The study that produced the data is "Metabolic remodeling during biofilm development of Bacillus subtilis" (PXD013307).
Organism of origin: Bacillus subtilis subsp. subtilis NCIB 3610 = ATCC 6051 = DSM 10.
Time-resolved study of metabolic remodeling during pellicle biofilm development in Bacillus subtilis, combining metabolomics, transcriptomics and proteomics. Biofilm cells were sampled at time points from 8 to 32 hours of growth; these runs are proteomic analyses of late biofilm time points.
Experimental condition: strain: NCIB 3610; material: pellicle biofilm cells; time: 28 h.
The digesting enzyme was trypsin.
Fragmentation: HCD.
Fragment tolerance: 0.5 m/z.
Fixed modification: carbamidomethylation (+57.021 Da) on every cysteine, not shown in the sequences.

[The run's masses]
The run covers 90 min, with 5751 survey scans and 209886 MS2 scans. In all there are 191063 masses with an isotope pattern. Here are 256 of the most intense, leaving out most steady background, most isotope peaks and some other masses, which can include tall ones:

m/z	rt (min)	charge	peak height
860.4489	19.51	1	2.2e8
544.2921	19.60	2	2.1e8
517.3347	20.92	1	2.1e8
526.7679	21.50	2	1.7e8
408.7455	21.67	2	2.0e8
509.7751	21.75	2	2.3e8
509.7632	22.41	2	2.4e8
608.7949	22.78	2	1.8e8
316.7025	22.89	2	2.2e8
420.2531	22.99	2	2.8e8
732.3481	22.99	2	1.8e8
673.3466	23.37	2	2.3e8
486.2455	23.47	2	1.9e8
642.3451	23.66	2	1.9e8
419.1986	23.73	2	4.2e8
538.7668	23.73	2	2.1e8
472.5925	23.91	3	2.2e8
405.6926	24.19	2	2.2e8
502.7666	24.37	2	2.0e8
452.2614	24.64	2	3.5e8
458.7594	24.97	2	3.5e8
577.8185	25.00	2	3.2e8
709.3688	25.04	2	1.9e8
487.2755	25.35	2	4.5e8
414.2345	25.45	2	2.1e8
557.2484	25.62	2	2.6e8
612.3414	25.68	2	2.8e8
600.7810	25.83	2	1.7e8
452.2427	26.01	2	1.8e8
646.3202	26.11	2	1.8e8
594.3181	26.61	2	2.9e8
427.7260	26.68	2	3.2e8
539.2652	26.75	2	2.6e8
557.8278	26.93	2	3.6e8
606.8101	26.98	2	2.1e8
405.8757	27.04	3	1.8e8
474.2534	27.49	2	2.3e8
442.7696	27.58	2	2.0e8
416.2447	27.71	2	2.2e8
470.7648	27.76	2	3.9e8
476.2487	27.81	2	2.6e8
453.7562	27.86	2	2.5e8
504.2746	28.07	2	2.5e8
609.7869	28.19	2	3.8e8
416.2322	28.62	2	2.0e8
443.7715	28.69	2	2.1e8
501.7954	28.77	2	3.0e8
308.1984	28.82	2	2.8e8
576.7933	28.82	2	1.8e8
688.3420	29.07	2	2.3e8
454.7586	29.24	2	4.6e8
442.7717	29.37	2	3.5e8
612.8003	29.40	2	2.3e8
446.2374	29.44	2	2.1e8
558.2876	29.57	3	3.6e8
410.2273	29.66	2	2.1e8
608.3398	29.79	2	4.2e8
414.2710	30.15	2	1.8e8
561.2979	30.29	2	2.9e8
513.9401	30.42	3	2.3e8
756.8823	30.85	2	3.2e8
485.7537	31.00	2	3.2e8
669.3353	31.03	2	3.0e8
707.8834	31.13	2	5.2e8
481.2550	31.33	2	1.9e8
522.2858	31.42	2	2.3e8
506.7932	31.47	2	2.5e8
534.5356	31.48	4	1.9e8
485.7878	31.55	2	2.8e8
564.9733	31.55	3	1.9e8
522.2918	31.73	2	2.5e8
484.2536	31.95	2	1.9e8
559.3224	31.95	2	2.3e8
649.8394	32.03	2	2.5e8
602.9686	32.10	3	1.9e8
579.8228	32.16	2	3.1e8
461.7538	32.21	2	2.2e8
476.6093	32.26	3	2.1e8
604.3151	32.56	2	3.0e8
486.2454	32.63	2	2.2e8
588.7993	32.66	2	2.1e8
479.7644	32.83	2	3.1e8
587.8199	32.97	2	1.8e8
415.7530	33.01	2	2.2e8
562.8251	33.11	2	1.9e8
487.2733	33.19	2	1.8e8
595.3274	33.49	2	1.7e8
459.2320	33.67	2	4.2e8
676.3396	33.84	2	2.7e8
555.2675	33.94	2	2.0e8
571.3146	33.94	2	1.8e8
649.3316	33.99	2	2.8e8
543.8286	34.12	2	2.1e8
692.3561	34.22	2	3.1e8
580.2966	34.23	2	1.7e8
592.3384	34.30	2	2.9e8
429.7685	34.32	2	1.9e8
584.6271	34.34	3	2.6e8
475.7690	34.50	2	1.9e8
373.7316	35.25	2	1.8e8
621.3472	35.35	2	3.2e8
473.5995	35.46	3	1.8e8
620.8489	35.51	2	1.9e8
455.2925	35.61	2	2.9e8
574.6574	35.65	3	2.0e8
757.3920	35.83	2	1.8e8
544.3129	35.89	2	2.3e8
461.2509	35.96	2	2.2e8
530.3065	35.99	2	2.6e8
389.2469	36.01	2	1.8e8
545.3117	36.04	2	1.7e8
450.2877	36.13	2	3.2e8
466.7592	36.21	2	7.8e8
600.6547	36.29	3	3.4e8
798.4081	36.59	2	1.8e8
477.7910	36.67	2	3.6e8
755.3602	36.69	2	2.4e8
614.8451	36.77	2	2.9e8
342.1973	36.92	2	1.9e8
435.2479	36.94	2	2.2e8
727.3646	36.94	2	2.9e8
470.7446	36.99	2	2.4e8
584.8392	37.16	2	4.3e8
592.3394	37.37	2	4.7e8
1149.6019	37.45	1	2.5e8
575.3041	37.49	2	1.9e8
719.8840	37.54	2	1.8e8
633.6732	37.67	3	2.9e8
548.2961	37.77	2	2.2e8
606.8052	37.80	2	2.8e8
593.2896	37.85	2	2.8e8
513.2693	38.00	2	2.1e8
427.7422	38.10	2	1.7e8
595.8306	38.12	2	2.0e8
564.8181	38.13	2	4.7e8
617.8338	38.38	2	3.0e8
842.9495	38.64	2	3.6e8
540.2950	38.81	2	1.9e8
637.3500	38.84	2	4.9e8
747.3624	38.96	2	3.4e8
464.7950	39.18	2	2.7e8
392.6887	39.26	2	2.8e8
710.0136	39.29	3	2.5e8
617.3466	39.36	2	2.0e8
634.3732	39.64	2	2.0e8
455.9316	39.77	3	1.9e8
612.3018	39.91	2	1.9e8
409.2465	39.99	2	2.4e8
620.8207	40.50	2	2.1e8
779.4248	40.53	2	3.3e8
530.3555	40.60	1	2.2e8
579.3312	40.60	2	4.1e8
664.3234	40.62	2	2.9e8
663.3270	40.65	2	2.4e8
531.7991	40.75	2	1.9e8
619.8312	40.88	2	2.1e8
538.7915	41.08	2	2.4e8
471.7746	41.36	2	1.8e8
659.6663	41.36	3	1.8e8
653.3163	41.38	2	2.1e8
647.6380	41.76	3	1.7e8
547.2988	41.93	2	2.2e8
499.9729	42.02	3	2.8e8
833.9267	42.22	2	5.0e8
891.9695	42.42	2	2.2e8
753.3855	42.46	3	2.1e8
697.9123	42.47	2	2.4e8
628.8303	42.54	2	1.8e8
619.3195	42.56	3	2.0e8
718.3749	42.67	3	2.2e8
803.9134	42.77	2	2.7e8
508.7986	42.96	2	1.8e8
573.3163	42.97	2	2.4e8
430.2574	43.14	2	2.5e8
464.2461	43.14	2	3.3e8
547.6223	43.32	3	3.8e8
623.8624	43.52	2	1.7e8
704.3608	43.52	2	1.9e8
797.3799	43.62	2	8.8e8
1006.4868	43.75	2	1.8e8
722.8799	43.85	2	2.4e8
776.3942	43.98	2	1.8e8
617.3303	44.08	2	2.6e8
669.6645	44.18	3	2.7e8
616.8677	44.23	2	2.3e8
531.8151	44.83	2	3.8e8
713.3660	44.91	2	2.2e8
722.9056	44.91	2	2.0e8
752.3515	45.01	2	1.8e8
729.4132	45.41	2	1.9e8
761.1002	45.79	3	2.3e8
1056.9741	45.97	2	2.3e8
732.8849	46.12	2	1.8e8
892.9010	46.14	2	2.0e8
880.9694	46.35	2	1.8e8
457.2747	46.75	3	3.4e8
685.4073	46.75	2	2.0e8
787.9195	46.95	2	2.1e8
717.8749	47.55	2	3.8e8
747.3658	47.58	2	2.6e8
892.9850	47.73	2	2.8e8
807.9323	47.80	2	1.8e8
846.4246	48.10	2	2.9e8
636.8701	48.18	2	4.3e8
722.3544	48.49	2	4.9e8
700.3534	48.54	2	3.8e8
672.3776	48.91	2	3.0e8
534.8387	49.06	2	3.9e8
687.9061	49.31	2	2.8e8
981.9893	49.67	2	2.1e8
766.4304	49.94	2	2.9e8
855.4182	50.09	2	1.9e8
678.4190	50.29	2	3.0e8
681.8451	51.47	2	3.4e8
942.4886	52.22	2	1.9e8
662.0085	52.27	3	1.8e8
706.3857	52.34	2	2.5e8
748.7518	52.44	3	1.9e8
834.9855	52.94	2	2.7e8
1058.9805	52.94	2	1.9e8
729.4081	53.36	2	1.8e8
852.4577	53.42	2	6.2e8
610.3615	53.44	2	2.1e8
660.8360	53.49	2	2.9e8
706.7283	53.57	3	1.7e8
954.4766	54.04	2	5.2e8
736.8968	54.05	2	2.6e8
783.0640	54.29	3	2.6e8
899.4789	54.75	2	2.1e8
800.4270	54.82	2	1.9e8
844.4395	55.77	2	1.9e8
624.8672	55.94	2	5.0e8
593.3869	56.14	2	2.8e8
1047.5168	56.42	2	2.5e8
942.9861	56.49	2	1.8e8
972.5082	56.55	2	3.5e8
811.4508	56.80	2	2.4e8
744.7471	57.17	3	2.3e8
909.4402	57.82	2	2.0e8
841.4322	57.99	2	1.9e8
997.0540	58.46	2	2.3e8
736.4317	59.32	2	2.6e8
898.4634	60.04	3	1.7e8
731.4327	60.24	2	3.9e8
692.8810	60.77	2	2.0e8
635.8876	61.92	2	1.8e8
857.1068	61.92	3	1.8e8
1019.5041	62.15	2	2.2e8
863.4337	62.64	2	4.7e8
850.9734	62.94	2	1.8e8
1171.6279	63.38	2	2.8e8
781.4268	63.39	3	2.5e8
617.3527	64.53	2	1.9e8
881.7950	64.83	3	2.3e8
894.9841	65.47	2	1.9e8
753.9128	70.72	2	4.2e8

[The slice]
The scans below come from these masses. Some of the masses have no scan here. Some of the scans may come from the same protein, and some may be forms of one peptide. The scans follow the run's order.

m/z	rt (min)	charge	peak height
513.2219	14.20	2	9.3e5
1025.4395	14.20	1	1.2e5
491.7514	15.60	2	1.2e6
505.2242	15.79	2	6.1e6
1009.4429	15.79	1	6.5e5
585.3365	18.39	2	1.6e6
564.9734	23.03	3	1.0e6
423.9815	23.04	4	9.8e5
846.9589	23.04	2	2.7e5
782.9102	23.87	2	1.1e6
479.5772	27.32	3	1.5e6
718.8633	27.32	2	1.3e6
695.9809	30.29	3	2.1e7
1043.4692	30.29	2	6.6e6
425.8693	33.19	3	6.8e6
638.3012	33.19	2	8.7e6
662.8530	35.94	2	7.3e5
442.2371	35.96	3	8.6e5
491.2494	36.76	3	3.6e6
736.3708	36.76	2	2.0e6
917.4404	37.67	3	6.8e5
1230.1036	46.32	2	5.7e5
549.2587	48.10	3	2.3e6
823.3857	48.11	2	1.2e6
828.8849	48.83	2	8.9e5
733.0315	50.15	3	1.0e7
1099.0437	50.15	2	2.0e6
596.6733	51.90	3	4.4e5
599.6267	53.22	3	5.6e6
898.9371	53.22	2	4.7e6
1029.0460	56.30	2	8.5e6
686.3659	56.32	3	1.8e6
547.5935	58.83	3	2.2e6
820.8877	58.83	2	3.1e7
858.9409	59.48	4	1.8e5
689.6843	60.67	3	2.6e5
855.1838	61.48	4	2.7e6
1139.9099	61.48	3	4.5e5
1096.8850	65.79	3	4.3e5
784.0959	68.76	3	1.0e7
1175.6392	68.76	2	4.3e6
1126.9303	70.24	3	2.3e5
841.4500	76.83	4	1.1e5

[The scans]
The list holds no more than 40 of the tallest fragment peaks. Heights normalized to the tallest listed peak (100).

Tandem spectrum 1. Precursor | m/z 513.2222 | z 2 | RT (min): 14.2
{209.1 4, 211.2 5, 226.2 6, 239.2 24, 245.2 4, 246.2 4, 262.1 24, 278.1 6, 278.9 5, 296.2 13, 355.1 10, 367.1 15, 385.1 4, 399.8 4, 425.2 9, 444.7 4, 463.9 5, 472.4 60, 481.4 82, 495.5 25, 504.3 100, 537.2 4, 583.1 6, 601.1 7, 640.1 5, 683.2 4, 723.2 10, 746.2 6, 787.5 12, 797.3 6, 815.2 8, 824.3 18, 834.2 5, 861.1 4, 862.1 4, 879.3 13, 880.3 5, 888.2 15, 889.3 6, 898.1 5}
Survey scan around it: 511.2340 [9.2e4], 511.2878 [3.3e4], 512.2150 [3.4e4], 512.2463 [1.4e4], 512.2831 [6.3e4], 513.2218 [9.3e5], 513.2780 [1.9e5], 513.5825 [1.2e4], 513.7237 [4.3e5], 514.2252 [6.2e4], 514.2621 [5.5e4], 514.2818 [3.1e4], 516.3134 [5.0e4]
Top candidate: HTM(+15.99)NTYDK - almost certain, 99%
Protein: FMN reductase (NADPH) (nfrA1, P39605)
Annotated peaks:
mz,ion
262.1,y2
425.2,y3
640.1,y5
787.5,y6
888.2,y7
444.7,y7++
239.2,b2
601.1,b5
879.3,b7
245.2,y2-NH3
583.1,b5-H2O
746.2,b6-H2O
211.2,a2
504.3,parent-H2O++
880.3,b7 13C
889.3,y7 13C

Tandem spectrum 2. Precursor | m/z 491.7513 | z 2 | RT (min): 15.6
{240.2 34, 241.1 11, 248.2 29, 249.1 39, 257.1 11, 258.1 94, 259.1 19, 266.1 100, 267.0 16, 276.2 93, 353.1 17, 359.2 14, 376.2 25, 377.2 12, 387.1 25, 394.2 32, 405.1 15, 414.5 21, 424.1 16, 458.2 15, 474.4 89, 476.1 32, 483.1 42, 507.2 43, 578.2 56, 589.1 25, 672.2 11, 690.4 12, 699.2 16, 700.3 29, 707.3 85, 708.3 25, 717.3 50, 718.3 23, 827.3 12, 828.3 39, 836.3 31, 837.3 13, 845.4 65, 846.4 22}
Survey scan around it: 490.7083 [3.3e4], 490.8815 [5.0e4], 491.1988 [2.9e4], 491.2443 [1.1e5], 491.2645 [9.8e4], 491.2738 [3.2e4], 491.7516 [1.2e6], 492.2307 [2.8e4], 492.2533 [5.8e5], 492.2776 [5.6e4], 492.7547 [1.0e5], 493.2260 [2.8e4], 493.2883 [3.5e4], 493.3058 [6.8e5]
Top candidate: HQQLAEEK - almost certain, 99%
Protein: FMN reductase (NADPH) (nfrA1, P39605)
Annotated peaks:
mz,ion
276.2,y2
405.1,y3
476.1,y4
589.1,y5
717.3,y6
359.2,y6++
845.4,y7
266.1,b2
394.2,b3
507.2,b4
578.2,b5
707.3,b6
836.3,b7
387.1,y3-H2O
458.2,y4-H2O
700.3,y6-NH3
249.1,b2-NH3
376.2,b3-H2O
708.3,b6 13C
718.3,y6 13C
837.3,b7 13C
846.4,y7 13C

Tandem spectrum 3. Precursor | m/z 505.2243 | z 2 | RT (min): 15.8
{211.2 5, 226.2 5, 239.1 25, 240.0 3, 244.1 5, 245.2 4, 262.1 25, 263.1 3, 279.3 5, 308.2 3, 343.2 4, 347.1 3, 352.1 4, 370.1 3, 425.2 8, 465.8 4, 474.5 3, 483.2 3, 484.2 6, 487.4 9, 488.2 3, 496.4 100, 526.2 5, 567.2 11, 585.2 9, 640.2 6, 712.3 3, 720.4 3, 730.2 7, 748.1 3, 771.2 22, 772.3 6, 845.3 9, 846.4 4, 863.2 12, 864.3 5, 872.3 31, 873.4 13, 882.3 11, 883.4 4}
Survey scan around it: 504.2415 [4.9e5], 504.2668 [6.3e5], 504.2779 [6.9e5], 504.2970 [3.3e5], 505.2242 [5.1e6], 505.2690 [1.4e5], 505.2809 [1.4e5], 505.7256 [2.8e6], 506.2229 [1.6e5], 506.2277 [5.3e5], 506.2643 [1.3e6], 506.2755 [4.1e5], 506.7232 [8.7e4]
Compared with scan 1, the neutral mass is about 16.00 Da lighter. Shared peaks include that scan's b2, y2, y3 and y5. Moved by the same mass: scan 1's b5 to 585.2, b7 to 863.2, y6 to 771.2, y7 to 872.3.
Top candidate: HTMNTYDK - almost certain, 99%
Protein: FMN reductase (NADPH) (nfrA1, P39605)
Annotated peaks:
mz,ion
262.1,y2
425.2,y3
526.2,y4
640.2,y5
771.2,y6
872.3,y7
239.1,b2
370.1,b3
484.2,b4
585.2,b5
748.1,b6
863.2,b7
244.1,y2-H2O
352.1,b3-H2O
567.2,b5-H2O
730.2,b6-H2O
845.3,b7-H2O
496.4,parent-H2O++
772.3,y6 13C
846.4,b7-H2O 13C
864.3,b7 13C
873.4,y7 13C

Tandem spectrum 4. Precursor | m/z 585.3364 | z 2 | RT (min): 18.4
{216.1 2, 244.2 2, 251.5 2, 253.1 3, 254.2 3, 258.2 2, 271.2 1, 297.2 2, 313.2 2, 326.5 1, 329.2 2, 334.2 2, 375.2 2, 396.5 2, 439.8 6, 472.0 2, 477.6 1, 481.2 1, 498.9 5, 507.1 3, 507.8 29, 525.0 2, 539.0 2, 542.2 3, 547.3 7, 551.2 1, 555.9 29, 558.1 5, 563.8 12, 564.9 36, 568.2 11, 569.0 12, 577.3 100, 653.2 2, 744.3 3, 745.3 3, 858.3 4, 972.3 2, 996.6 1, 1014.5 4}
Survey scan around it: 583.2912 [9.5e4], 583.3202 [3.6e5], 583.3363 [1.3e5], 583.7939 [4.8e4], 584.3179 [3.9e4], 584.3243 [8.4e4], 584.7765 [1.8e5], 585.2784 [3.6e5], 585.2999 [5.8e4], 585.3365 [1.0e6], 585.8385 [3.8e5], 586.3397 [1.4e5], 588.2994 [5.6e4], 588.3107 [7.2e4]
Top candidate: not identified

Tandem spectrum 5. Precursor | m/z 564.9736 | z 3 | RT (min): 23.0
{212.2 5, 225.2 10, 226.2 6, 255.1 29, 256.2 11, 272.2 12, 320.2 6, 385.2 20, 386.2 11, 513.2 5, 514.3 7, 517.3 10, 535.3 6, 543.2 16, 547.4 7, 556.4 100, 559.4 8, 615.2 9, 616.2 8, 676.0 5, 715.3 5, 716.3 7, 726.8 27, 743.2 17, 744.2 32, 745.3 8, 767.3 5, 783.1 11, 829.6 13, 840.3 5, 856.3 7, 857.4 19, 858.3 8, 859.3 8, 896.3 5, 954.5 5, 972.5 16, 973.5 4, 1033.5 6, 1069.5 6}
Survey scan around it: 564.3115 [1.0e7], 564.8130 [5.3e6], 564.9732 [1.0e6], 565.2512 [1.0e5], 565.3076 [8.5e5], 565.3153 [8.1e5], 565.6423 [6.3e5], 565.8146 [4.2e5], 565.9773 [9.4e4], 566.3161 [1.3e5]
Top candidate: KLTAFVHEYSQNKK - almost certain, 99%
Protein: Uroporphyrinogen decarboxylase (hemE, P32395)
Annotated peaks:
mz,ion
517.3,y4
767.3,y6
896.3,y7
1033.5,y8
676.0,y11++
726.8,y12++
783.1,y13++
225.2,b2-NH3
543.2,b5-H2O

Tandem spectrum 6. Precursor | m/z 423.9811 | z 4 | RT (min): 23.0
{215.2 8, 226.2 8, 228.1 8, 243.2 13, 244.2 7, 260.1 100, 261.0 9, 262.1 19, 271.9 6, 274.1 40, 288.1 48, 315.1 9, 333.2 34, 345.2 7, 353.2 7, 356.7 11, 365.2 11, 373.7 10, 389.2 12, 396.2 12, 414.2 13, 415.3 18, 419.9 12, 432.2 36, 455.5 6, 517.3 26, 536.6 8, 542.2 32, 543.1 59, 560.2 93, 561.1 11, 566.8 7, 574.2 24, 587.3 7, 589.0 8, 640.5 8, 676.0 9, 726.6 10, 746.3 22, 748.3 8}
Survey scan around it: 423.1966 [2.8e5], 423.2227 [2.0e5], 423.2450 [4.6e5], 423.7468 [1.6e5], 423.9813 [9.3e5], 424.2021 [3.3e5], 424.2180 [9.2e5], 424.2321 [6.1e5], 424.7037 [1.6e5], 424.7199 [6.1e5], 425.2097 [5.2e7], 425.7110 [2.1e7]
Top candidate: KLTAFVHEYSQNKK - almost certain, 99%
Protein: Uroporphyrinogen decarboxylase (hemE, P32395)
Annotated peaks:
mz,ion
389.2,y3
345.2,y8+++
566.8,y9++
640.5,y10++
676.0,y11++
726.6,y12++
414.2,b4
589.0,b10++
587.3,y5-NH3
396.2,b4-H2O
315.1,a3
517.3,y4 or y8++

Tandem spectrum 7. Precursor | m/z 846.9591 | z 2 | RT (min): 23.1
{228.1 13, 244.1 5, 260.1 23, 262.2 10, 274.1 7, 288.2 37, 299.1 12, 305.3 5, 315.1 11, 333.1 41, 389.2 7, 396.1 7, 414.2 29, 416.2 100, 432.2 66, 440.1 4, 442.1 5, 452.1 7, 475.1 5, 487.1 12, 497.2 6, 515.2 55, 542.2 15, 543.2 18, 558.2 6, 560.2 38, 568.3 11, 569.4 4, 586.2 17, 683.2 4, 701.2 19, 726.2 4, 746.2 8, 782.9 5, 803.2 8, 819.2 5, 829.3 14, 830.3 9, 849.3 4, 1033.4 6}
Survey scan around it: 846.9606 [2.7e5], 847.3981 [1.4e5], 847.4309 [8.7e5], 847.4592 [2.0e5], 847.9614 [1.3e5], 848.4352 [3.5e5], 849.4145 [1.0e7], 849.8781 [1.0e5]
Top candidate: KLTAFVHEYSQNKK - highly likely, 90%
Protein: Uroporphyrinogen decarboxylase (hemE, P32395)
Annotated peaks:
mz,ion
389.2,y3
1033.4,y8
782.9,y13++
414.2,b4
586.2,y5-H2O
396.1,b4-H2O
543.2,b5-H2O
315.1,a3

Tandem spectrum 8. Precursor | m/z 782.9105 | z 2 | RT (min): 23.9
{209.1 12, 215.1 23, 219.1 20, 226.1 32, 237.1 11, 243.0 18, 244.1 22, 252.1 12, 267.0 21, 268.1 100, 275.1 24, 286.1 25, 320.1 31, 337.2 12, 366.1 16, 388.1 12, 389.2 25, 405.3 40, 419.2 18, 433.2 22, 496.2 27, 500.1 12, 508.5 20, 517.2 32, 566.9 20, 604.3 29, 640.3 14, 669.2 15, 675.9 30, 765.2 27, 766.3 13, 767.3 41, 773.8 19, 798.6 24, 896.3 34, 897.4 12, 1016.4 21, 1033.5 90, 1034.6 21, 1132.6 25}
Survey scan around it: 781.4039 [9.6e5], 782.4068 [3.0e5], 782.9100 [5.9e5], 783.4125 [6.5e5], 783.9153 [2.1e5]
Against scan 6, this peptide measures about 128.09 Da lighter. Shared peaks include scan 6's y3, y9++, y10++ and y11++. Shifted by that mass: scan 6's b4 to 286.1 (b3 here).
Top candidate: LTAFVHEYSQNKK - almost certain, 99%
Protein: Uroporphyrinogen decarboxylase (hemE, P32395)
Annotated peaks:
mz,ion
275.1,y2
389.2,y3
517.2,y4
604.3,y5
767.3,y6
896.3,y7
1033.5,y8
1132.6,y9
566.9,y9++
640.3,y10++
675.9,y11++
215.1,b2
286.1,b3
433.2,b4
669.2,b6
500.1,y4-NH3
268.1,b3-H2O
405.3,a4
773.8,parent-H2O++
897.4,y7 13C
1034.6,y8 13C

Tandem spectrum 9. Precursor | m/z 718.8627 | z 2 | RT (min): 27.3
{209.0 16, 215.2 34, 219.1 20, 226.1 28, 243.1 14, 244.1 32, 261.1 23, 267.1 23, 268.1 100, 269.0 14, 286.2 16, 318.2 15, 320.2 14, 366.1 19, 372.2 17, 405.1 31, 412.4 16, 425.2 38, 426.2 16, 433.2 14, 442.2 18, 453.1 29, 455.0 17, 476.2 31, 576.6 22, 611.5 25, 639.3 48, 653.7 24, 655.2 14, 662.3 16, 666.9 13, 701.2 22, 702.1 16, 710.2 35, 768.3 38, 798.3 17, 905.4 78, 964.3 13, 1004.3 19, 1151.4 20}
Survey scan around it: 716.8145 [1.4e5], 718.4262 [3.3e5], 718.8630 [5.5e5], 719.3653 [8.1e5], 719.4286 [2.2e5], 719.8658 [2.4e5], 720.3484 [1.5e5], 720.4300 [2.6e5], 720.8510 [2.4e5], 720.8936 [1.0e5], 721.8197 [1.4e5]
Compared with scan 8, the neutral mass is about 128.10 Da lighter. The peaks in common include scan 8's b2, b3 and b4. Moved by the same mass: that scan's y3 to 261.1 (y2 here), y5 to 476.2 (y4 here), y6 to 639.3 (y5 here), y7 to 768.3 (y6 here), y8 to 905.4 (y7 here).
Top candidate: LTAFVHEYSQNK - almost certain, 99%
Protein: Uroporphyrinogen decarboxylase (hemE, P32395)
Annotated peaks:
mz,ion
261.1,y2
476.2,y4
639.3,y5
768.3,y6
905.4,y7
453.1,y7++
1004.3,y8
1151.4,y9
576.6,y9++
662.3,y11++
215.2,b2
286.2,b3
433.2,b4
798.3,b7
243.1,y2-H2O
244.1,y2-NH3
372.2,y3-NH3
268.1,b3-H2O
405.1,a4
710.2,parent-H2O++

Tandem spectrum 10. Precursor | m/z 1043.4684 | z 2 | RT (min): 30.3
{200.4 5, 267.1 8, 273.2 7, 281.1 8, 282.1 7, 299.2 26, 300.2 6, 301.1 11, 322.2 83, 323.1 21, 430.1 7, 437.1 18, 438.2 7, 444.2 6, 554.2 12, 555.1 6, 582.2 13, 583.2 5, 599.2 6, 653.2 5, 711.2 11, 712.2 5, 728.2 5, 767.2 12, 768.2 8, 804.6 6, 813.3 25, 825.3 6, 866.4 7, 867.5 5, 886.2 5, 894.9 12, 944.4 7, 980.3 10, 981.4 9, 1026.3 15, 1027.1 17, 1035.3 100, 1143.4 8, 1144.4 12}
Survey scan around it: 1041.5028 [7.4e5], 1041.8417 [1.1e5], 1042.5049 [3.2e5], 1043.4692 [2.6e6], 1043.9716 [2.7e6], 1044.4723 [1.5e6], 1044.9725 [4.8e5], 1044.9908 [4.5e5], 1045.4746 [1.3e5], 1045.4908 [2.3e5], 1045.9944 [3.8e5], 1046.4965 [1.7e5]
Top candidate: QAVYHENTYNVNTDDFR - almost certain, 99%
Protein: FMN reductase (NADPH) (nfrA1, P39605)
Annotated peaks:
mz,ion
322.2,y2
437.1,y3
653.2,y5
767.2,y6
866.4,y7
980.3,y8
1143.4,y9
813.3,y13++
944.4,y15++
299.2,b3
599.2,b5
728.2,b6
554.2,b9++
281.1,b3-H2O
444.2,b4-H2O
582.2,b5-NH3
711.2,b6-NH3
825.3,b7-NH3
1035.3,parent-NH3++
438.2,y3 13C
583.2,b5-NH3 13C
712.2,b6-NH3 13C

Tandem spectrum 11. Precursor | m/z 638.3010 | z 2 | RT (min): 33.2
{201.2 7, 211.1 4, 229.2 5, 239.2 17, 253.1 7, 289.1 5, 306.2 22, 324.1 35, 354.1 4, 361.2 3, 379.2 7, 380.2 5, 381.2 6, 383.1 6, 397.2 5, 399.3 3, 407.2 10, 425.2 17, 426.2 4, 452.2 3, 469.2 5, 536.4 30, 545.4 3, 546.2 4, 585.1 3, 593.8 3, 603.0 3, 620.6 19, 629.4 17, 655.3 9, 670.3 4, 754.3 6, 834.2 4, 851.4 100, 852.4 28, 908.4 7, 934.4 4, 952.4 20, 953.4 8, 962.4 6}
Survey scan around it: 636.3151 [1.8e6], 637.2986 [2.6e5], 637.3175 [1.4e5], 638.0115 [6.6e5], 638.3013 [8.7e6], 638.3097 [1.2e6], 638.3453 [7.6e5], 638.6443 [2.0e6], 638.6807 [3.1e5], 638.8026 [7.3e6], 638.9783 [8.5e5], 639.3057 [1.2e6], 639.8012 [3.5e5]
Top candidate: ADHTPVWYMR - almost certain, 99%
Protein: Uroporphyrinogen decarboxylase (hemE, P32395)
Annotated peaks:
mz,ion
306.2,y2
469.2,y3
655.3,y4
754.3,y5
851.4,y6
952.4,y7
545.4,y8++
324.1,b3
425.2,b4
289.1,y2-NH3
452.2,y3-NH3
934.4,y7-H2O
536.4,y8-H2O++
407.2,b4-H2O
397.2,a4
629.4,parent-H2O++
852.4,y6 13C

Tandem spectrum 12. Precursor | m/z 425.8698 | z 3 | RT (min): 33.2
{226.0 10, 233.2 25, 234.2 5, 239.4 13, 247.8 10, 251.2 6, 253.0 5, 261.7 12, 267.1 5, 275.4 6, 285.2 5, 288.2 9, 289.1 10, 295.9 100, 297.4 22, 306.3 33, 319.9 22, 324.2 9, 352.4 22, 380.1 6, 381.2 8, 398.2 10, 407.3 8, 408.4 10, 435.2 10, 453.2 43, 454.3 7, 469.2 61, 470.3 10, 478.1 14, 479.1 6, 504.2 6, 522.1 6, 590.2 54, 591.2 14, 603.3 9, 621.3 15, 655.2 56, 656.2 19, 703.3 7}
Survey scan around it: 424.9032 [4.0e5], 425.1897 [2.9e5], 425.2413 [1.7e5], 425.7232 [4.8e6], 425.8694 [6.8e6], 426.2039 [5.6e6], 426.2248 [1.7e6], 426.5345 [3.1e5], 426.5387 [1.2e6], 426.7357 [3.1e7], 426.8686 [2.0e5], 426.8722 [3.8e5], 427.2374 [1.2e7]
Same neutral mass as scan 11, at another charge and at about the same time. The peaks in common include that scan's b3, y2, y3 and y4.
Top candidate: ADHTPVWYMR - almost certain, 99%
Protein: Uroporphyrinogen decarboxylase (hemE, P32395)
Annotated peaks:
mz,ion
306.3,y2
469.2,y3
655.2,y4
324.2,b3
522.1,b5
261.7,b5++
621.3,b6
288.2,y2-H2O
289.1,y2-NH3
407.3,b4-H2O
504.2,b5-H2O
603.3,y9++ or b6-H2O
470.3,y3 13C
656.2,y4 13C

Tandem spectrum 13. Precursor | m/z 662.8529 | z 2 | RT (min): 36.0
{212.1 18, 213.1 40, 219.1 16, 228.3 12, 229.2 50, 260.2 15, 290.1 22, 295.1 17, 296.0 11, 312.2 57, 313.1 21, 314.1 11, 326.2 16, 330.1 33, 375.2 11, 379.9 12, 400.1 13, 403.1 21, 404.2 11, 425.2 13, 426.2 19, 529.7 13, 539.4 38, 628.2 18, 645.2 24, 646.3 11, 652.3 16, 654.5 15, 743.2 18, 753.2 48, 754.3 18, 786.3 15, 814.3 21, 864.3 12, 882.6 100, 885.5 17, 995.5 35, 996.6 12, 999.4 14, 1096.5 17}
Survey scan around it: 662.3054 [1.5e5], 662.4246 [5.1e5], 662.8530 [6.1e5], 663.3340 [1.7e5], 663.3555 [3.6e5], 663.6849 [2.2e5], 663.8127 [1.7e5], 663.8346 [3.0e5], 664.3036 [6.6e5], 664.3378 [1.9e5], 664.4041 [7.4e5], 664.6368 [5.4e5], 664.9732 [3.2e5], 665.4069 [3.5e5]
Top candidate: NNTIETILNHR - almost certain, 99%
Protein: FMN reductase (NADPH) (nfrA1, P39605)
Annotated peaks:
mz,ion
312.2,y2
539.4,y4
652.3,y5
753.2,y6
882.6,y7
995.5,y8
1096.5,y9
229.2,b2
330.1,b3
786.3,b7
295.1,y2-NH3
212.1,b2-NH3
425.2,b4-H2O
426.2,y3 or b4-NH3
754.3,y6 13C
996.6,y8 13C

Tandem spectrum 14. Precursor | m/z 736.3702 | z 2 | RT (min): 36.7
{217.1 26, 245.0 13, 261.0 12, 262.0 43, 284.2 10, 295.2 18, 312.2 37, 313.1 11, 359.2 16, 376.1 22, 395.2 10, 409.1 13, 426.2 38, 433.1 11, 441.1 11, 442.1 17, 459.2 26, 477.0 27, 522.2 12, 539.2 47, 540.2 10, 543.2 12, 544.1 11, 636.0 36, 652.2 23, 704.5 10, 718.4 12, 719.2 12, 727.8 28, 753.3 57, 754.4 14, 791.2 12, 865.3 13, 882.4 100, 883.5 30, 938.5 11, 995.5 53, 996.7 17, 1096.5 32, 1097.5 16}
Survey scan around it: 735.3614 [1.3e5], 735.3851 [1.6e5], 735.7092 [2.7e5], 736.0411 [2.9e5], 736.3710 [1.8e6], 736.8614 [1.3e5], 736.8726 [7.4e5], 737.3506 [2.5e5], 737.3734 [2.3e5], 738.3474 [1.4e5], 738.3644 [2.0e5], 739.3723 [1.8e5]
Relative to scan 13, the neutral mass is about 147.03 Da heavier. Shared peaks include that scan's y2, y4, y5, y6, y7, y8 and y9. Moved by the same mass: that scan's b2 to 376.1 (b3 here), b3 to 477.0 (b4 here).
Top candidate: M(+15.99)NNTIETILNHR - almost certain, 99%
Protein: FMN reductase (NADPH) (nfrA1, P39605)
Annotated peaks:
mz,ion
312.2,y2
426.2,y3
539.2,y4
652.2,y5
753.3,y6
882.4,y7
995.5,y8
1096.5,y9
262.0,b2
376.1,b3
477.0,b4
719.2,b6
295.2,y2-NH3
409.1,y3-NH3
522.2,y4-NH3
865.3,y7-NH3
245.0,b2-NH3
359.2,b3-NH3
459.2,b4-H2O
540.2,y4 13C
754.4,y6 13C
883.5,y7 13C
996.7,y8 13C
1097.5,y9 13C

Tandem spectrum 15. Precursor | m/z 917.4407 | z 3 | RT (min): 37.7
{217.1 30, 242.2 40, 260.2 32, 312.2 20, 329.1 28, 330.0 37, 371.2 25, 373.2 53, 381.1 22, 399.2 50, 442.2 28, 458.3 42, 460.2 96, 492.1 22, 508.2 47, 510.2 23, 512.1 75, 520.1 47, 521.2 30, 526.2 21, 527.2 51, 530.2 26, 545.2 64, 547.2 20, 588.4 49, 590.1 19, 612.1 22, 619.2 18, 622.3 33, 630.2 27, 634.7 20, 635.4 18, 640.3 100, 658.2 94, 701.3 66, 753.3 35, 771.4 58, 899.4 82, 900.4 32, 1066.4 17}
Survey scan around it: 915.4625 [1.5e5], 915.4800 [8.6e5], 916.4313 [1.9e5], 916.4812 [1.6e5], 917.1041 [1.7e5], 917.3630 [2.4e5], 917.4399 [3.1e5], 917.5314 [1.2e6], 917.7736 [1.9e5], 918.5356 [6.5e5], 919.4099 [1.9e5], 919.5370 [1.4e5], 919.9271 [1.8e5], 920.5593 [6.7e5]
Top candidate: not identified

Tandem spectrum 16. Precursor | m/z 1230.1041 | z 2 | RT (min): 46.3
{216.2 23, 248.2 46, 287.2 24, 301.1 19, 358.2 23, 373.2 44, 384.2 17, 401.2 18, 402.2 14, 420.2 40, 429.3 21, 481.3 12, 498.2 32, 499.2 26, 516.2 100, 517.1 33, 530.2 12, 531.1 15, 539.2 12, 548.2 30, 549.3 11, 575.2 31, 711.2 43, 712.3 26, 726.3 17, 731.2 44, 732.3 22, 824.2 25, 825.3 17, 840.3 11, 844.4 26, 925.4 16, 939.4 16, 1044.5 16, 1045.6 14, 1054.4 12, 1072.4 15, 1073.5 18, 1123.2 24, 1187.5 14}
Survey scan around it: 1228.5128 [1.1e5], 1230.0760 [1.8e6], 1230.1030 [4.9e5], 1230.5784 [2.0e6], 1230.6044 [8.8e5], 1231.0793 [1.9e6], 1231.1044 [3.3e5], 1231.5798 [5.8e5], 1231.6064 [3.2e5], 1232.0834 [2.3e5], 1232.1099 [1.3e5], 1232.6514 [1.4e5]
Top candidate: SAQAASTSSYVQAYSIIGVSDPEK - highly likely, 90%
Protein: FMN reductase (NADPH) (nfrA1, P39605)
Annotated peaks:
mz,ion
373.2,y3
575.2,y5
731.2,y7
844.4,y8
1044.5,y10
287.2,b3
358.2,b4
429.3,b5
516.2,b6
939.4,y9-H2O
498.2,b6-H2O
401.2,a5
517.1,b6 13C
732.3,y7 13C

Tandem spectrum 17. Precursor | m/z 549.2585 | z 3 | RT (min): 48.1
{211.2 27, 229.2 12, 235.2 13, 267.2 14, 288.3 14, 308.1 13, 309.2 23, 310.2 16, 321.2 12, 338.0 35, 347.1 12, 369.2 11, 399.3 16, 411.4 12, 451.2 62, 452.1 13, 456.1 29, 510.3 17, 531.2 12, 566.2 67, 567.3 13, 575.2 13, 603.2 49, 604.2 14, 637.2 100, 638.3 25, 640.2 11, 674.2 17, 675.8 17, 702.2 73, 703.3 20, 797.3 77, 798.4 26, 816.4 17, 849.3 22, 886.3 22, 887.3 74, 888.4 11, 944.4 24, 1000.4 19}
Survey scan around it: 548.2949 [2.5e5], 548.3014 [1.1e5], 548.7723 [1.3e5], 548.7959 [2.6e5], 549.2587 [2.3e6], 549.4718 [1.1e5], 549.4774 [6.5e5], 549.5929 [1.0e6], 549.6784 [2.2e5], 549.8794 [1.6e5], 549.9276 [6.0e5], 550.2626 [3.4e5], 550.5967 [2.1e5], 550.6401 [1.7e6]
Top candidate: NGHFFVFCADLYR - almost certain, 99%
Protein: FMN reductase (NADPH) (nfrA1, P39605)
Annotated peaks:
mz,ion
338.0,y2
451.2,y3
566.2,y4
637.2,y5
797.3,y6
399.3,y6++
944.4,y7
309.2,b3
456.1,b4
603.2,b5
702.2,b6
849.3,b7
575.2,a5
452.1,y3 13C
567.3,y4 13C
604.2,b5 13C
638.3,y5 13C
703.3,b6 13C
798.4,y6 13C

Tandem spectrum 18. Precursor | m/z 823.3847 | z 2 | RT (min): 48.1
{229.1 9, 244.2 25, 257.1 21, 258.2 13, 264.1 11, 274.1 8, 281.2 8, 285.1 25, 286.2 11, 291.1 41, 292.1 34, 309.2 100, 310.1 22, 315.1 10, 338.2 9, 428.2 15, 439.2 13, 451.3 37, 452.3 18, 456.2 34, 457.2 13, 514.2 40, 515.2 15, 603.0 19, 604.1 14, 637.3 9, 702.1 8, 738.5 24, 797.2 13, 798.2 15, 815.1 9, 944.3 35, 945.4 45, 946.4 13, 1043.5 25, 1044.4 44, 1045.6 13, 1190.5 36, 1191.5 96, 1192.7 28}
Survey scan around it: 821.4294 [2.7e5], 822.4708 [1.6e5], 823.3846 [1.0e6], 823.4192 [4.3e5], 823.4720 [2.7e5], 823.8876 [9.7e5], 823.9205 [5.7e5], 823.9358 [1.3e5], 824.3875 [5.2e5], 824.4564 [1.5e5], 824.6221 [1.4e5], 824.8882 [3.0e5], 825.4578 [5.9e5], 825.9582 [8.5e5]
The same neutral mass as scan 17, in a different charge state and at about the same time. The peaks in common include that scan's b4, b5, b6, y2, y3, y5, y6 and y7.
Top candidate: NGHFFVFCADLYR - almost certain, 99%
Protein: FMN reductase (NADPH) (nfrA1, P39605)
Annotated peaks:
mz,ion
338.2,y2
451.3,y3
637.3,y5
797.2,y6
944.3,y7
1043.5,y8
1190.5,y9
309.2,b3
456.2,b4
603.0,b5
702.1,b6
291.1,b3-H2O
439.2,b4-NH3
281.2,a3
428.2,a4
457.2,b4 13C

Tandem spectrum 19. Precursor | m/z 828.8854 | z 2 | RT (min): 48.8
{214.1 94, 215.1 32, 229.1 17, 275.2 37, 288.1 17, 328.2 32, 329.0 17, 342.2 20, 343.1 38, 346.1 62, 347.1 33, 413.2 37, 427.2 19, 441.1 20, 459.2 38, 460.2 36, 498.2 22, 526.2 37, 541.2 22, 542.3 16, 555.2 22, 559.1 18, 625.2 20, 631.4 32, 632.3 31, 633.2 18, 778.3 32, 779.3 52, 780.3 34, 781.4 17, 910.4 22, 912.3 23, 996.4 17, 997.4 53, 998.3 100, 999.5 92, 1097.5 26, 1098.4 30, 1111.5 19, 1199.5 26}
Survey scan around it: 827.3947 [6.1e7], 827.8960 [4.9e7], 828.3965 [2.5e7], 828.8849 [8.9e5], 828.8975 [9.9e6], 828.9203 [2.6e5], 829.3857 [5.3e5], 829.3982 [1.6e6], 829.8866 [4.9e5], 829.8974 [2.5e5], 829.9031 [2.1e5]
Top candidate: EETWSDQILNFM(+15.99)K - highly likely, 90%
Protein: FMN reductase (NADPH) (nfrA1, P39605)
Annotated peaks:
mz,ion
441.1,y3
555.2,y4
1111.5,y9
342.2,b3-H2O
1199.5,b10-NH3

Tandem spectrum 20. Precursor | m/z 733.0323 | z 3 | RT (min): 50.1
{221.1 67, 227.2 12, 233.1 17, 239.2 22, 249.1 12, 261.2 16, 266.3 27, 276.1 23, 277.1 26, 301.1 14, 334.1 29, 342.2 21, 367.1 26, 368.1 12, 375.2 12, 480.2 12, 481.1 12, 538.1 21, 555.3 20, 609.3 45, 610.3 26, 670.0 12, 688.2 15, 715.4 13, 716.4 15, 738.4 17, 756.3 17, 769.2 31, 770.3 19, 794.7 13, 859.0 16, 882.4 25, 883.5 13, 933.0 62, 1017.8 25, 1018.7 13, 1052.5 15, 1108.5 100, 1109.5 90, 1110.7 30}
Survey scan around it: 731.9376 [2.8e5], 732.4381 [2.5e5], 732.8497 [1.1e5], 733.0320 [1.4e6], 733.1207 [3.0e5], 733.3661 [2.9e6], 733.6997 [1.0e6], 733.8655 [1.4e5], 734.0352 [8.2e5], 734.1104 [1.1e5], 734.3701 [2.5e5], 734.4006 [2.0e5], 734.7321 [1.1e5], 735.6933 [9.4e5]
Top candidate: YGLFEITHQPELCAYVTR - almost certain, 99%
Protein: Uroporphyrinogen decarboxylase (hemE, P32395)
Annotated peaks:
mz,ion
276.1,y2
375.2,y3
538.1,y4
609.3,y5
769.2,y6
882.4,y7
1108.5,y9
555.3,y9++
859.0,y14++
1017.8,y17++
221.1,b2
334.1,b3
715.4,b12++
794.7,y13++ or b13++
770.3,y6 13C
883.5,y7 13C

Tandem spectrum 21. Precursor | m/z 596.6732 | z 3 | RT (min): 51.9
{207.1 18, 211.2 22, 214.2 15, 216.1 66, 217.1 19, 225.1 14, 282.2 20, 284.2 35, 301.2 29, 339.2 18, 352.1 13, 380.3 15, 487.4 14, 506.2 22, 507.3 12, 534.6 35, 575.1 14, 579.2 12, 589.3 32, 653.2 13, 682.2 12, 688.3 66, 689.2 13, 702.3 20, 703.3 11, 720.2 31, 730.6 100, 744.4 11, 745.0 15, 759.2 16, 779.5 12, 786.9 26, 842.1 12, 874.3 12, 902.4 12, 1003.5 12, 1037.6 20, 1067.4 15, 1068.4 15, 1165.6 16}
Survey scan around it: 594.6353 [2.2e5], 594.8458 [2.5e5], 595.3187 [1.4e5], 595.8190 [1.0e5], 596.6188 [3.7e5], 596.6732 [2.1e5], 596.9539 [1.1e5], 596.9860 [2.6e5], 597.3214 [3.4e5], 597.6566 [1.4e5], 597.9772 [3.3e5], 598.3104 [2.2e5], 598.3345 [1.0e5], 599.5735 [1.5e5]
Top candidate: TNLPLAFETVIGAGTKR - highly likely, 90%
Protein: Uncharacterized protein YfkD (yfkD, O34579)
Annotated peaks:
mz,ion
589.3,y6
702.3,y7
902.4,y9
682.2,y13++
730.6,y14++
487.4,y14+++
786.9,y15++
216.1,b2
534.6,b10-H2O++
301.2,a3
703.3,y7 13C

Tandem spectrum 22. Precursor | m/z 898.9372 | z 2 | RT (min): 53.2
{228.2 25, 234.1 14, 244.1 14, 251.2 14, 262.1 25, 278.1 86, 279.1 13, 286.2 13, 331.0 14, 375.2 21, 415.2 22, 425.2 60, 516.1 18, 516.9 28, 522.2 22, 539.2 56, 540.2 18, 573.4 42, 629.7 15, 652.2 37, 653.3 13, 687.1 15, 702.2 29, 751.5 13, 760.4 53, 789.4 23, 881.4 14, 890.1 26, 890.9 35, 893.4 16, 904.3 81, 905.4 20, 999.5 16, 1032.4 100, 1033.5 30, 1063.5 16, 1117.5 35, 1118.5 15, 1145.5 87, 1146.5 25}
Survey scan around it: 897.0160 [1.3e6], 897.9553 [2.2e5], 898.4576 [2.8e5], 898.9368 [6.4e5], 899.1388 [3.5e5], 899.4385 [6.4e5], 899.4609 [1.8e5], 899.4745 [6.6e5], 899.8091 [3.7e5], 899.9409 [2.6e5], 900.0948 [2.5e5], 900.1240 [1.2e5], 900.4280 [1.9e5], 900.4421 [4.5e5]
Top candidate: REETWSDQILNFMK - almost certain, 99%
Protein: FMN reductase (NADPH) (nfrA1, P39605)
Annotated peaks:
mz,ion
278.1,y2
425.2,y3
539.2,y4
652.2,y5
893.4,y7
286.2,b2
415.2,b3
516.1,b4
702.2,b5
789.4,b6
904.3,b7
1032.4,b8
516.9,b8++
1145.5,b9
573.4,b9++
629.7,b10++
760.4,b12++
522.2,y4-NH3
890.1,parent-H2O++
890.9,parent-NH3++
540.2,y4 13C
653.3,y5 13C
905.4,b7 13C
1033.5,b8 13C
1146.5,b9 13C

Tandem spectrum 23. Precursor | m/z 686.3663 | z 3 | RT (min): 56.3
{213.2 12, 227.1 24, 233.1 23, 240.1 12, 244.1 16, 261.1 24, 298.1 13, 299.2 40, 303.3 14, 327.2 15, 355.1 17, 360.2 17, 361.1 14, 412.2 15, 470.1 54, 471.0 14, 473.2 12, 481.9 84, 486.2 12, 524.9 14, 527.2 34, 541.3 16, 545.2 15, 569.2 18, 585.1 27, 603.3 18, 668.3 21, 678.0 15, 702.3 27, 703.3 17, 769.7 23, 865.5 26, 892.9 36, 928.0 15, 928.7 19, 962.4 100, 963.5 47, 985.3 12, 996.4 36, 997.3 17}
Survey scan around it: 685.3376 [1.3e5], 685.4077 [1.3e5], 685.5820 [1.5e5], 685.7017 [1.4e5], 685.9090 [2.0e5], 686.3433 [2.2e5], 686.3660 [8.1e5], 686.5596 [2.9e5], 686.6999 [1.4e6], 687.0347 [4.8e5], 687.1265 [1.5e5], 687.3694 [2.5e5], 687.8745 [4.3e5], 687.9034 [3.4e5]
Top candidate: LGQIDPEQDVPYVLETIK - almost certain, 99%
Protein: Uroporphyrinogen decarboxylase (hemE, P32395)
Annotated peaks:
mz,ion
603.3,y5
702.3,y6
865.5,y7
962.4,y8
481.9,y8++
299.2,b3
412.2,b4
527.2,b5
996.4,b9
473.2,y4-NH3
963.5,y8 13C
997.3,b9 13C

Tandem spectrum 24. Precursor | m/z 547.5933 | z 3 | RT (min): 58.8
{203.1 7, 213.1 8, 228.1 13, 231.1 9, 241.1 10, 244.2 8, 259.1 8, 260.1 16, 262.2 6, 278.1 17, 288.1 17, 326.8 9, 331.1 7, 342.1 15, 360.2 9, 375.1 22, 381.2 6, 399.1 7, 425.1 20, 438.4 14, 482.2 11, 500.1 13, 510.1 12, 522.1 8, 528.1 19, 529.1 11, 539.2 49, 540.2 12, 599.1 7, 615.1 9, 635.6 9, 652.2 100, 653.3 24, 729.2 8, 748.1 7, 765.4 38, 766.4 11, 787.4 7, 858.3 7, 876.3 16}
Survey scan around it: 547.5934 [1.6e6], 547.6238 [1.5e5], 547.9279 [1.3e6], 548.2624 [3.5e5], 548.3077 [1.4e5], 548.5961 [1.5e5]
Against scan 22, the neutral mass is about 156.10 Da lighter. Shared peaks include that scan's y2, y3, y4 and y5. Shifted by that mass: scan 22's b3 to 259.1 (b2 here), b4 to 360.2 (b3 here), b8 to 876.3 (b7 here).
Top candidate: EETWSDQILNFMK - almost certain, 99%
Protein: FMN reductase (NADPH) (nfrA1, P39605)
Annotated peaks:
mz,ion
278.1,y2
425.1,y3
213.1,y3++
539.2,y4
652.2,y5
326.8,y5++
765.4,y6
259.1,b2
360.2,b3
375.1,b6++
876.3,b7
260.1,y2-H2O
241.1,b2-H2O
342.1,b3-H2O
528.1,b4-H2O
858.3,b7-H2O
231.1,a2
540.2,y4 13C
653.3,y5 13C
766.4,y6 13C

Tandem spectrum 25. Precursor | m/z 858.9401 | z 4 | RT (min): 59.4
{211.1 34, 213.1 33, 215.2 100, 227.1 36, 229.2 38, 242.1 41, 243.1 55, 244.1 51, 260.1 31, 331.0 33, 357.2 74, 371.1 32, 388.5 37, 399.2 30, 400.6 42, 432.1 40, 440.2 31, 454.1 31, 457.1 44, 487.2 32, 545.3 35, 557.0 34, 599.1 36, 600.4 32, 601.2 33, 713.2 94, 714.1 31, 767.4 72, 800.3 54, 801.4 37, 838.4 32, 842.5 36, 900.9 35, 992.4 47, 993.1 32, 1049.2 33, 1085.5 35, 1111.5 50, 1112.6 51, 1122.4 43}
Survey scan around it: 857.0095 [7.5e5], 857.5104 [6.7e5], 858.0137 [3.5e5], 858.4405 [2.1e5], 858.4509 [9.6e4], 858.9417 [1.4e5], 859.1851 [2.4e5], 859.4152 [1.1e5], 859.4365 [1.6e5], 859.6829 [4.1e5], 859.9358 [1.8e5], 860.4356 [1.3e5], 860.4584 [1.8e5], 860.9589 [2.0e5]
Top candidate: EILDQGM(+15.99)KSDGFIFNLGHGVFPDVSPEVLKK - highly likely, 90%
Protein: a variant or close relative of Uroporphyrinogen decarboxylase (hemE, P32395)
Annotated peaks:
mz,ion
487.2,y4
713.2,y6
800.3,y7
1111.5,y10
992.4,y18++
1122.4,y20++
767.4,y21+++
243.1,b2
599.1,b5
714.1,y6 13C

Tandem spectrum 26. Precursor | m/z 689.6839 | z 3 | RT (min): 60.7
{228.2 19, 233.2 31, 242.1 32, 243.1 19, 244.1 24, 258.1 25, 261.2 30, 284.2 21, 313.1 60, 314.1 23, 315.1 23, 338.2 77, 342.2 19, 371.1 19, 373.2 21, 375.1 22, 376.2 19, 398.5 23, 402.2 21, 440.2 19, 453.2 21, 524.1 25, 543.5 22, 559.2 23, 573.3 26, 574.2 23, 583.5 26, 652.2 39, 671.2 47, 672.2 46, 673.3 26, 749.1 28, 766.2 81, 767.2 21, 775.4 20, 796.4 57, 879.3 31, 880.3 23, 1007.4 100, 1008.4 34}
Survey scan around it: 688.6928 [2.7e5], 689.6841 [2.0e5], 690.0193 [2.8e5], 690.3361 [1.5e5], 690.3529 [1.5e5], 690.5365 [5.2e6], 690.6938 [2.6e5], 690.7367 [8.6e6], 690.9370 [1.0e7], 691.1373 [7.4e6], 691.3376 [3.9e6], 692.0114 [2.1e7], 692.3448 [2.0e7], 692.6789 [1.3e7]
Top candidate: AIQIFDSWVGALNQADYR - almost certain, 99%
Protein: Uroporphyrinogen decarboxylase (hemE, P32395)
Annotated peaks:
mz,ion
338.2,y2
453.2,y3
524.1,y4
652.2,y5
766.2,y6
879.3,y7
440.2,y7++
1007.4,y9
313.1,b3
573.3,b5
775.4,b7
559.2,b10++
671.2,b6-NH3
767.2,y6 13C
1008.4,y9 13C

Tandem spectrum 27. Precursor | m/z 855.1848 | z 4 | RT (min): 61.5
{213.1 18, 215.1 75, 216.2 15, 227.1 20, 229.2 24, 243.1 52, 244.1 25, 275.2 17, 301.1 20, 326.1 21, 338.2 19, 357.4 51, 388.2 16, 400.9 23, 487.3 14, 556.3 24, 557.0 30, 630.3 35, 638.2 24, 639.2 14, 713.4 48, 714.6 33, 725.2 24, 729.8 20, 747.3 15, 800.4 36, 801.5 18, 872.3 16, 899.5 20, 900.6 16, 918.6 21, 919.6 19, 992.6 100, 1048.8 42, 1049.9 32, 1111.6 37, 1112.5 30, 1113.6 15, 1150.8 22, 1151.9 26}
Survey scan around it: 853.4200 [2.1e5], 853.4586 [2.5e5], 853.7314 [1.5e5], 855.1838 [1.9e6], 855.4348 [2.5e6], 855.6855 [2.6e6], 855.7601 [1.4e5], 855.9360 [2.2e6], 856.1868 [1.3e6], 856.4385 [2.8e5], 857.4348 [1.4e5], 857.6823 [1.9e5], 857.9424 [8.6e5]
Top candidate: EILDQGMESDGFIFNLGHGVFPDVSPEVLKK - highly likely, 90%
Protein: Uroporphyrinogen decarboxylase (hemE, P32395)
Annotated peaks:
mz,ion
275.2,y2
388.2,y3
487.3,y4
713.4,y6
357.4,y6++
800.4,y7
400.9,y7++
899.5,y8
1111.6,y10
556.3,y10++
918.6,y17++
1048.8,y19++
1150.8,y21++
243.1,b2
338.2,b3-H2O
638.2,b6-H2O
215.1,a2
801.5,y7 13C
1112.5,y10 13C

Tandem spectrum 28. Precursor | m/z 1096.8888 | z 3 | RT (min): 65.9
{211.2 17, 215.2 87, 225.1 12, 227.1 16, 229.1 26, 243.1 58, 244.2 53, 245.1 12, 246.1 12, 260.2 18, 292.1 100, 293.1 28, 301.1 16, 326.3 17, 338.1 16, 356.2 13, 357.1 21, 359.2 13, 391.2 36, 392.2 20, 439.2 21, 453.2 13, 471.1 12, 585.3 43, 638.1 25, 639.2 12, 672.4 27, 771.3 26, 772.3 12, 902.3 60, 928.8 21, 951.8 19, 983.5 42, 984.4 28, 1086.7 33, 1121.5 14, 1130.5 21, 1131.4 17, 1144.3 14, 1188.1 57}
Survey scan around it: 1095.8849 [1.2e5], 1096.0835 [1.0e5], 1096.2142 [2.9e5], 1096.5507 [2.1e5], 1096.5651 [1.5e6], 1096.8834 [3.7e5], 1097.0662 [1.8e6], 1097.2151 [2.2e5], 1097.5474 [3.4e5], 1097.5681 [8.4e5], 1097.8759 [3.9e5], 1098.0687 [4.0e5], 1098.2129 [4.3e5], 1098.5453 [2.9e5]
Top candidate: EILDQGMKSDGFIFNLGHGVFPDVSPEVLK - almost certain, 99%
Protein: a variant or close relative of Uroporphyrinogen decarboxylase (hemE, P32395)
Annotated peaks:
mz,ion
260.2,y2
359.2,y3
585.3,y5
672.4,y6
771.3,y7
983.5,y9
1130.5,y10
1086.7,y20++
1144.3,y21++
1188.1,y22++
243.1,b2
356.2,b3
471.1,b4
902.3,b25+++
225.1,b2-H2O
338.1,b3-H2O
453.2,b4-H2O
215.2,a2
772.3,y7 13C
1131.4,y10 13C

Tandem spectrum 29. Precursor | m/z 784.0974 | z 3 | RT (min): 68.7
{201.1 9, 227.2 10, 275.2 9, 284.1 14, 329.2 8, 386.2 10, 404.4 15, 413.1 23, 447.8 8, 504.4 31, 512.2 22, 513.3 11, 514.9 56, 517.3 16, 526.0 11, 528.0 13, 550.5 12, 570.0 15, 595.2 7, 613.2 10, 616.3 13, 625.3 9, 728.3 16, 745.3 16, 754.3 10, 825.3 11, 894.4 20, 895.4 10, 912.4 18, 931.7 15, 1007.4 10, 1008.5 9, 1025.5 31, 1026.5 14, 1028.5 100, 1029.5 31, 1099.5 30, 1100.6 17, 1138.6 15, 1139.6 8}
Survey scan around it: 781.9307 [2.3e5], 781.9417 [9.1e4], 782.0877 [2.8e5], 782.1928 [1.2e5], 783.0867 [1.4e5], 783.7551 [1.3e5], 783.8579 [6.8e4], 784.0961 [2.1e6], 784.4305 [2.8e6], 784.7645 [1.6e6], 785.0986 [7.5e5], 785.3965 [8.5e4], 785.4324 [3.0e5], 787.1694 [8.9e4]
Top candidate: TVQGNLDPSILLAPWEVIEQK - almost certain, 99%
Protein: Uroporphyrinogen decarboxylase (hemE, P32395)
Annotated peaks:
mz,ion
275.2,y2
517.3,y4
616.3,y5
745.3,y6
1028.5,y8
514.9,y8++
1099.5,y9
550.5,y9++
201.1,b2
329.2,b3
386.2,b4
613.2,b6
728.3,b7
825.3,b8
912.4,b9
1025.5,b10
1138.6,b11
570.0,b11++
595.2,b6-H2O
894.4,b9-H2O
447.8,b9-H2O++
1007.4,b10-H2O
504.4,b10-H2O++
1026.5,b10 13C
1029.5,y8 13C
1100.6,y9 13C
1139.6,b11 13C

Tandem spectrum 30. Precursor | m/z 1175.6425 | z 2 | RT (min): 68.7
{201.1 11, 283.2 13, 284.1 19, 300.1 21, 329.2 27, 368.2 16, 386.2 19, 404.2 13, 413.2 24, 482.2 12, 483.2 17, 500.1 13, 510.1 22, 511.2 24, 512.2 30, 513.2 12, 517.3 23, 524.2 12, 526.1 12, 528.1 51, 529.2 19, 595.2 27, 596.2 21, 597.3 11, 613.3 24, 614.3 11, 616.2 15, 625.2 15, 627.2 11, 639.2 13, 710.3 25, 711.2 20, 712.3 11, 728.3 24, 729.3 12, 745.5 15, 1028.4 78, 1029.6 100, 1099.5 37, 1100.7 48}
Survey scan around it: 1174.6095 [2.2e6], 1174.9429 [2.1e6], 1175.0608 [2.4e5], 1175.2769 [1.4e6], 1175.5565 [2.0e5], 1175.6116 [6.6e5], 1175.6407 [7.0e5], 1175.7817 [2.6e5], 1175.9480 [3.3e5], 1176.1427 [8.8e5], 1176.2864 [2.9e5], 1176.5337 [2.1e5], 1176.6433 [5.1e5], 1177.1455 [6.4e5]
The same neutral mass as scan 29, at another charge and at about the same time. The peaks in common include that scan's b3, b4, b6, b7, y4, y5, y8 and y9.
Top candidate: TVQGNLDPSILLAPWEVIEQK - almost certain, 99%
Protein: Uroporphyrinogen decarboxylase (hemE, P32395)
Annotated peaks:
mz,ion
404.2,y3
517.3,y4
616.2,y5
1028.4,y8
1099.5,y9
201.1,b2
329.2,b3
386.2,b4
500.1,b5
613.3,b6
728.3,b7
368.2,b4-H2O
482.2,b5-H2O
483.2,b5-NH3
595.2,b6-H2O
710.3,b7-H2O
614.3,b6 13C
729.3,b7 13C

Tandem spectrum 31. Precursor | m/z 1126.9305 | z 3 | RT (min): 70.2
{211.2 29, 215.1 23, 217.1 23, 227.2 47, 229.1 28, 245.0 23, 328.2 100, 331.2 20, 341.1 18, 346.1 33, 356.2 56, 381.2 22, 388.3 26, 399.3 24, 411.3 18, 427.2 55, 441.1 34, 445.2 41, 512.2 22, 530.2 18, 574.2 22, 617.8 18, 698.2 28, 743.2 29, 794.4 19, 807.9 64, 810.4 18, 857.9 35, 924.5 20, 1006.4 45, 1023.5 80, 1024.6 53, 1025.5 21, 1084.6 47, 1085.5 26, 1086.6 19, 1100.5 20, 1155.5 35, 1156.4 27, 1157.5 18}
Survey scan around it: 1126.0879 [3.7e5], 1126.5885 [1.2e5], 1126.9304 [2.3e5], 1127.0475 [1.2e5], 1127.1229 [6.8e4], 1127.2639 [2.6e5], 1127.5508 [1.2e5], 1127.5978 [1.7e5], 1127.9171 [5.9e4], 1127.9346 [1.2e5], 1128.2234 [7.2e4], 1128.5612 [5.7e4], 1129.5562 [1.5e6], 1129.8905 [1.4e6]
Top candidate: LLVNEQLNVPLIGFSGAPFTLASYM(+15.99)IEGGPSK - highly likely, 90%
Protein: Uroporphyrinogen decarboxylase (hemE, P32395)
Annotated peaks:
mz,ion
331.2,y3
388.3,y4
445.2,y5
574.2,y6
1084.6,y10
1155.5,y11
227.2,b2
810.4,b7
924.5,b8
1023.5,b9
217.1,y2-NH3
1024.6,b9 13C
1085.5,y10 13C
1156.4,y11 13C

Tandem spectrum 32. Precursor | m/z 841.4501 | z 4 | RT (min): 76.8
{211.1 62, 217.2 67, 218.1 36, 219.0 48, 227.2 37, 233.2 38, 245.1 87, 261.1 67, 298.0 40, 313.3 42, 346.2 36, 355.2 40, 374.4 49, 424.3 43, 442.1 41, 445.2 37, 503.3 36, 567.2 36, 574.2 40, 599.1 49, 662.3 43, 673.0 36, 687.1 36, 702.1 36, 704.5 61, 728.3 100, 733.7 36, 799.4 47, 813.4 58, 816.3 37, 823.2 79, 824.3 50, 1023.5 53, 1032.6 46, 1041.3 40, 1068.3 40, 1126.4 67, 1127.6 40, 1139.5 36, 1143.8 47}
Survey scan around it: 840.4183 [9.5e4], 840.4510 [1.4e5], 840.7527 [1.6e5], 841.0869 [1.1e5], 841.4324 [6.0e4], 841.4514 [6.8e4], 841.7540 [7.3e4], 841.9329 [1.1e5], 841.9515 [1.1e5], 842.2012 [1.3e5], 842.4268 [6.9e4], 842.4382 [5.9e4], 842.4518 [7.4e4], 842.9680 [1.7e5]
Against scan 31, the neutral mass is about 16.00 Da lighter. The peaks in common include that scan's b2, b9, y5 and y6. Moved by the same mass: scan 31's y10 to 1068.3, y11 to 1139.5.
Top candidate: LLVNEQLNVPLIGFSGAPFTLASYMIEGGPSK - highly likely, 90%
Protein: Uroporphyrinogen decarboxylase (hemE, P32395)
Annotated peaks:
mz,ion
445.2,y5
574.2,y6
687.1,y7
1068.3,y10
1139.5,y11
227.2,b2
1023.5,b9
298.0,a3

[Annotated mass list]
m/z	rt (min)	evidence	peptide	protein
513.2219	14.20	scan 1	HTM(+15.99)NTYDK	nfrA1
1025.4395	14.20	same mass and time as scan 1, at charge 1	HTM(+15.99)NTYDK	nfrA1
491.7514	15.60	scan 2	HQQLAEEK	nfrA1
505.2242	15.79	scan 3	HTMNTYDK	nfrA1
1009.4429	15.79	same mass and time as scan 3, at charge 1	HTMNTYDK	nfrA1
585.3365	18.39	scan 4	unknown	-
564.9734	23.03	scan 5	KLTAFVHEYSQNKK	hemE
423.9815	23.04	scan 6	KLTAFVHEYSQNKK	hemE
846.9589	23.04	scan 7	KLTAFVHEYSQNKK	hemE
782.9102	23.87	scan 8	LTAFVHEYSQNKK	hemE
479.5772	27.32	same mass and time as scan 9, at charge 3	LTAFVHEYSQNK	hemE
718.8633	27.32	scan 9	LTAFVHEYSQNK	hemE
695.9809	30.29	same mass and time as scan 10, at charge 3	QAVYHENTYNVNTDDFR	nfrA1
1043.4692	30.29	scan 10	QAVYHENTYNVNTDDFR	nfrA1
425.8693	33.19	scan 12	ADHTPVWYMR	hemE
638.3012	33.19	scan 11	ADHTPVWYMR	hemE
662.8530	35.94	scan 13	NNTIETILNHR	nfrA1
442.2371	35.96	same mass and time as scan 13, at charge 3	NNTIETILNHR	nfrA1
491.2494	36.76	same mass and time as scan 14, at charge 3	M(+15.99)NNTIETILNHR	nfrA1
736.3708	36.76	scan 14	M(+15.99)NNTIETILNHR	nfrA1
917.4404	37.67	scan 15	unknown	-
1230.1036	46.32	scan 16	SAQAASTSSYVQAYSIIGVSDPEK	nfrA1
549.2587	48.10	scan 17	NGHFFVFCADLYR	nfrA1
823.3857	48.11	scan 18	NGHFFVFCADLYR	nfrA1
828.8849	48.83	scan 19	EETWSDQILNFM(+15.99)K	nfrA1
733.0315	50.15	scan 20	YGLFEITHQPELCAYVTR	hemE
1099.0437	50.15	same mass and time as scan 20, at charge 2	YGLFEITHQPELCAYVTR	hemE
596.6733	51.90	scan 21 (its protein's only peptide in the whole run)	TNLPLAFETVIGAGTKR	yfkD (rests on one peptide)
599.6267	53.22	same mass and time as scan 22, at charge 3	REETWSDQILNFMK	nfrA1
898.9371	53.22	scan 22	REETWSDQILNFMK	nfrA1
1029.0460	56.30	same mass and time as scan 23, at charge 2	LGQIDPEQDVPYVLETIK	hemE
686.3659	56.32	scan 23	LGQIDPEQDVPYVLETIK	hemE
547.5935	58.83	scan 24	EETWSDQILNFMK	nfrA1
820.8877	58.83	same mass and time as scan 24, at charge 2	EETWSDQILNFMK	nfrA1
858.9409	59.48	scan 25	EILDQGM(+15.99)KSDGFIFNLGHGVFPDVSPEVLKK	a variant or close relative of hemE
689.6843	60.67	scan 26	AIQIFDSWVGALNQADYR	hemE
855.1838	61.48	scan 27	EILDQGMESDGFIFNLGHGVFPDVSPEVLKK	hemE
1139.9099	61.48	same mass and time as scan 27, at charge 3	EILDQGMESDGFIFNLGHGVFPDVSPEVLKK	hemE
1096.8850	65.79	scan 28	EILDQGMKSDGFIFNLGHGVFPDVSPEVLK	a variant or close relative of hemE
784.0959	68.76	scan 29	TVQGNLDPSILLAPWEVIEQK	hemE
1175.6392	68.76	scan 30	TVQGNLDPSILLAPWEVIEQK	hemE
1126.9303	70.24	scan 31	LLVNEQLNVPLIGFSGAPFTLASYM(+15.99)IEGGPSK	hemE
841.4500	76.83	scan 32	LLVNEQLNVPLIGFSGAPFTLASYMIEGGPSK	hemE

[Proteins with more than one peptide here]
- Scans 1, 2, 3, 10, 13, 14, 16, 17, 18, 19, 22 and 24: 9 peptides of FMN reductase (NADPH) (nfrA1, P39605). These scans cover residues 1-12, 33-56, 73-93, 179-203 and 217-230 of its 249 residues.
- Scans 5, 6, 7, 8, 9, 11, 12, 20, 23, 25, 26, 27, 28, 29, 30, 31 and 32: 12 peptides of Uroporphyrinogen decarboxylase (hemE, P32395) or of its close relatives.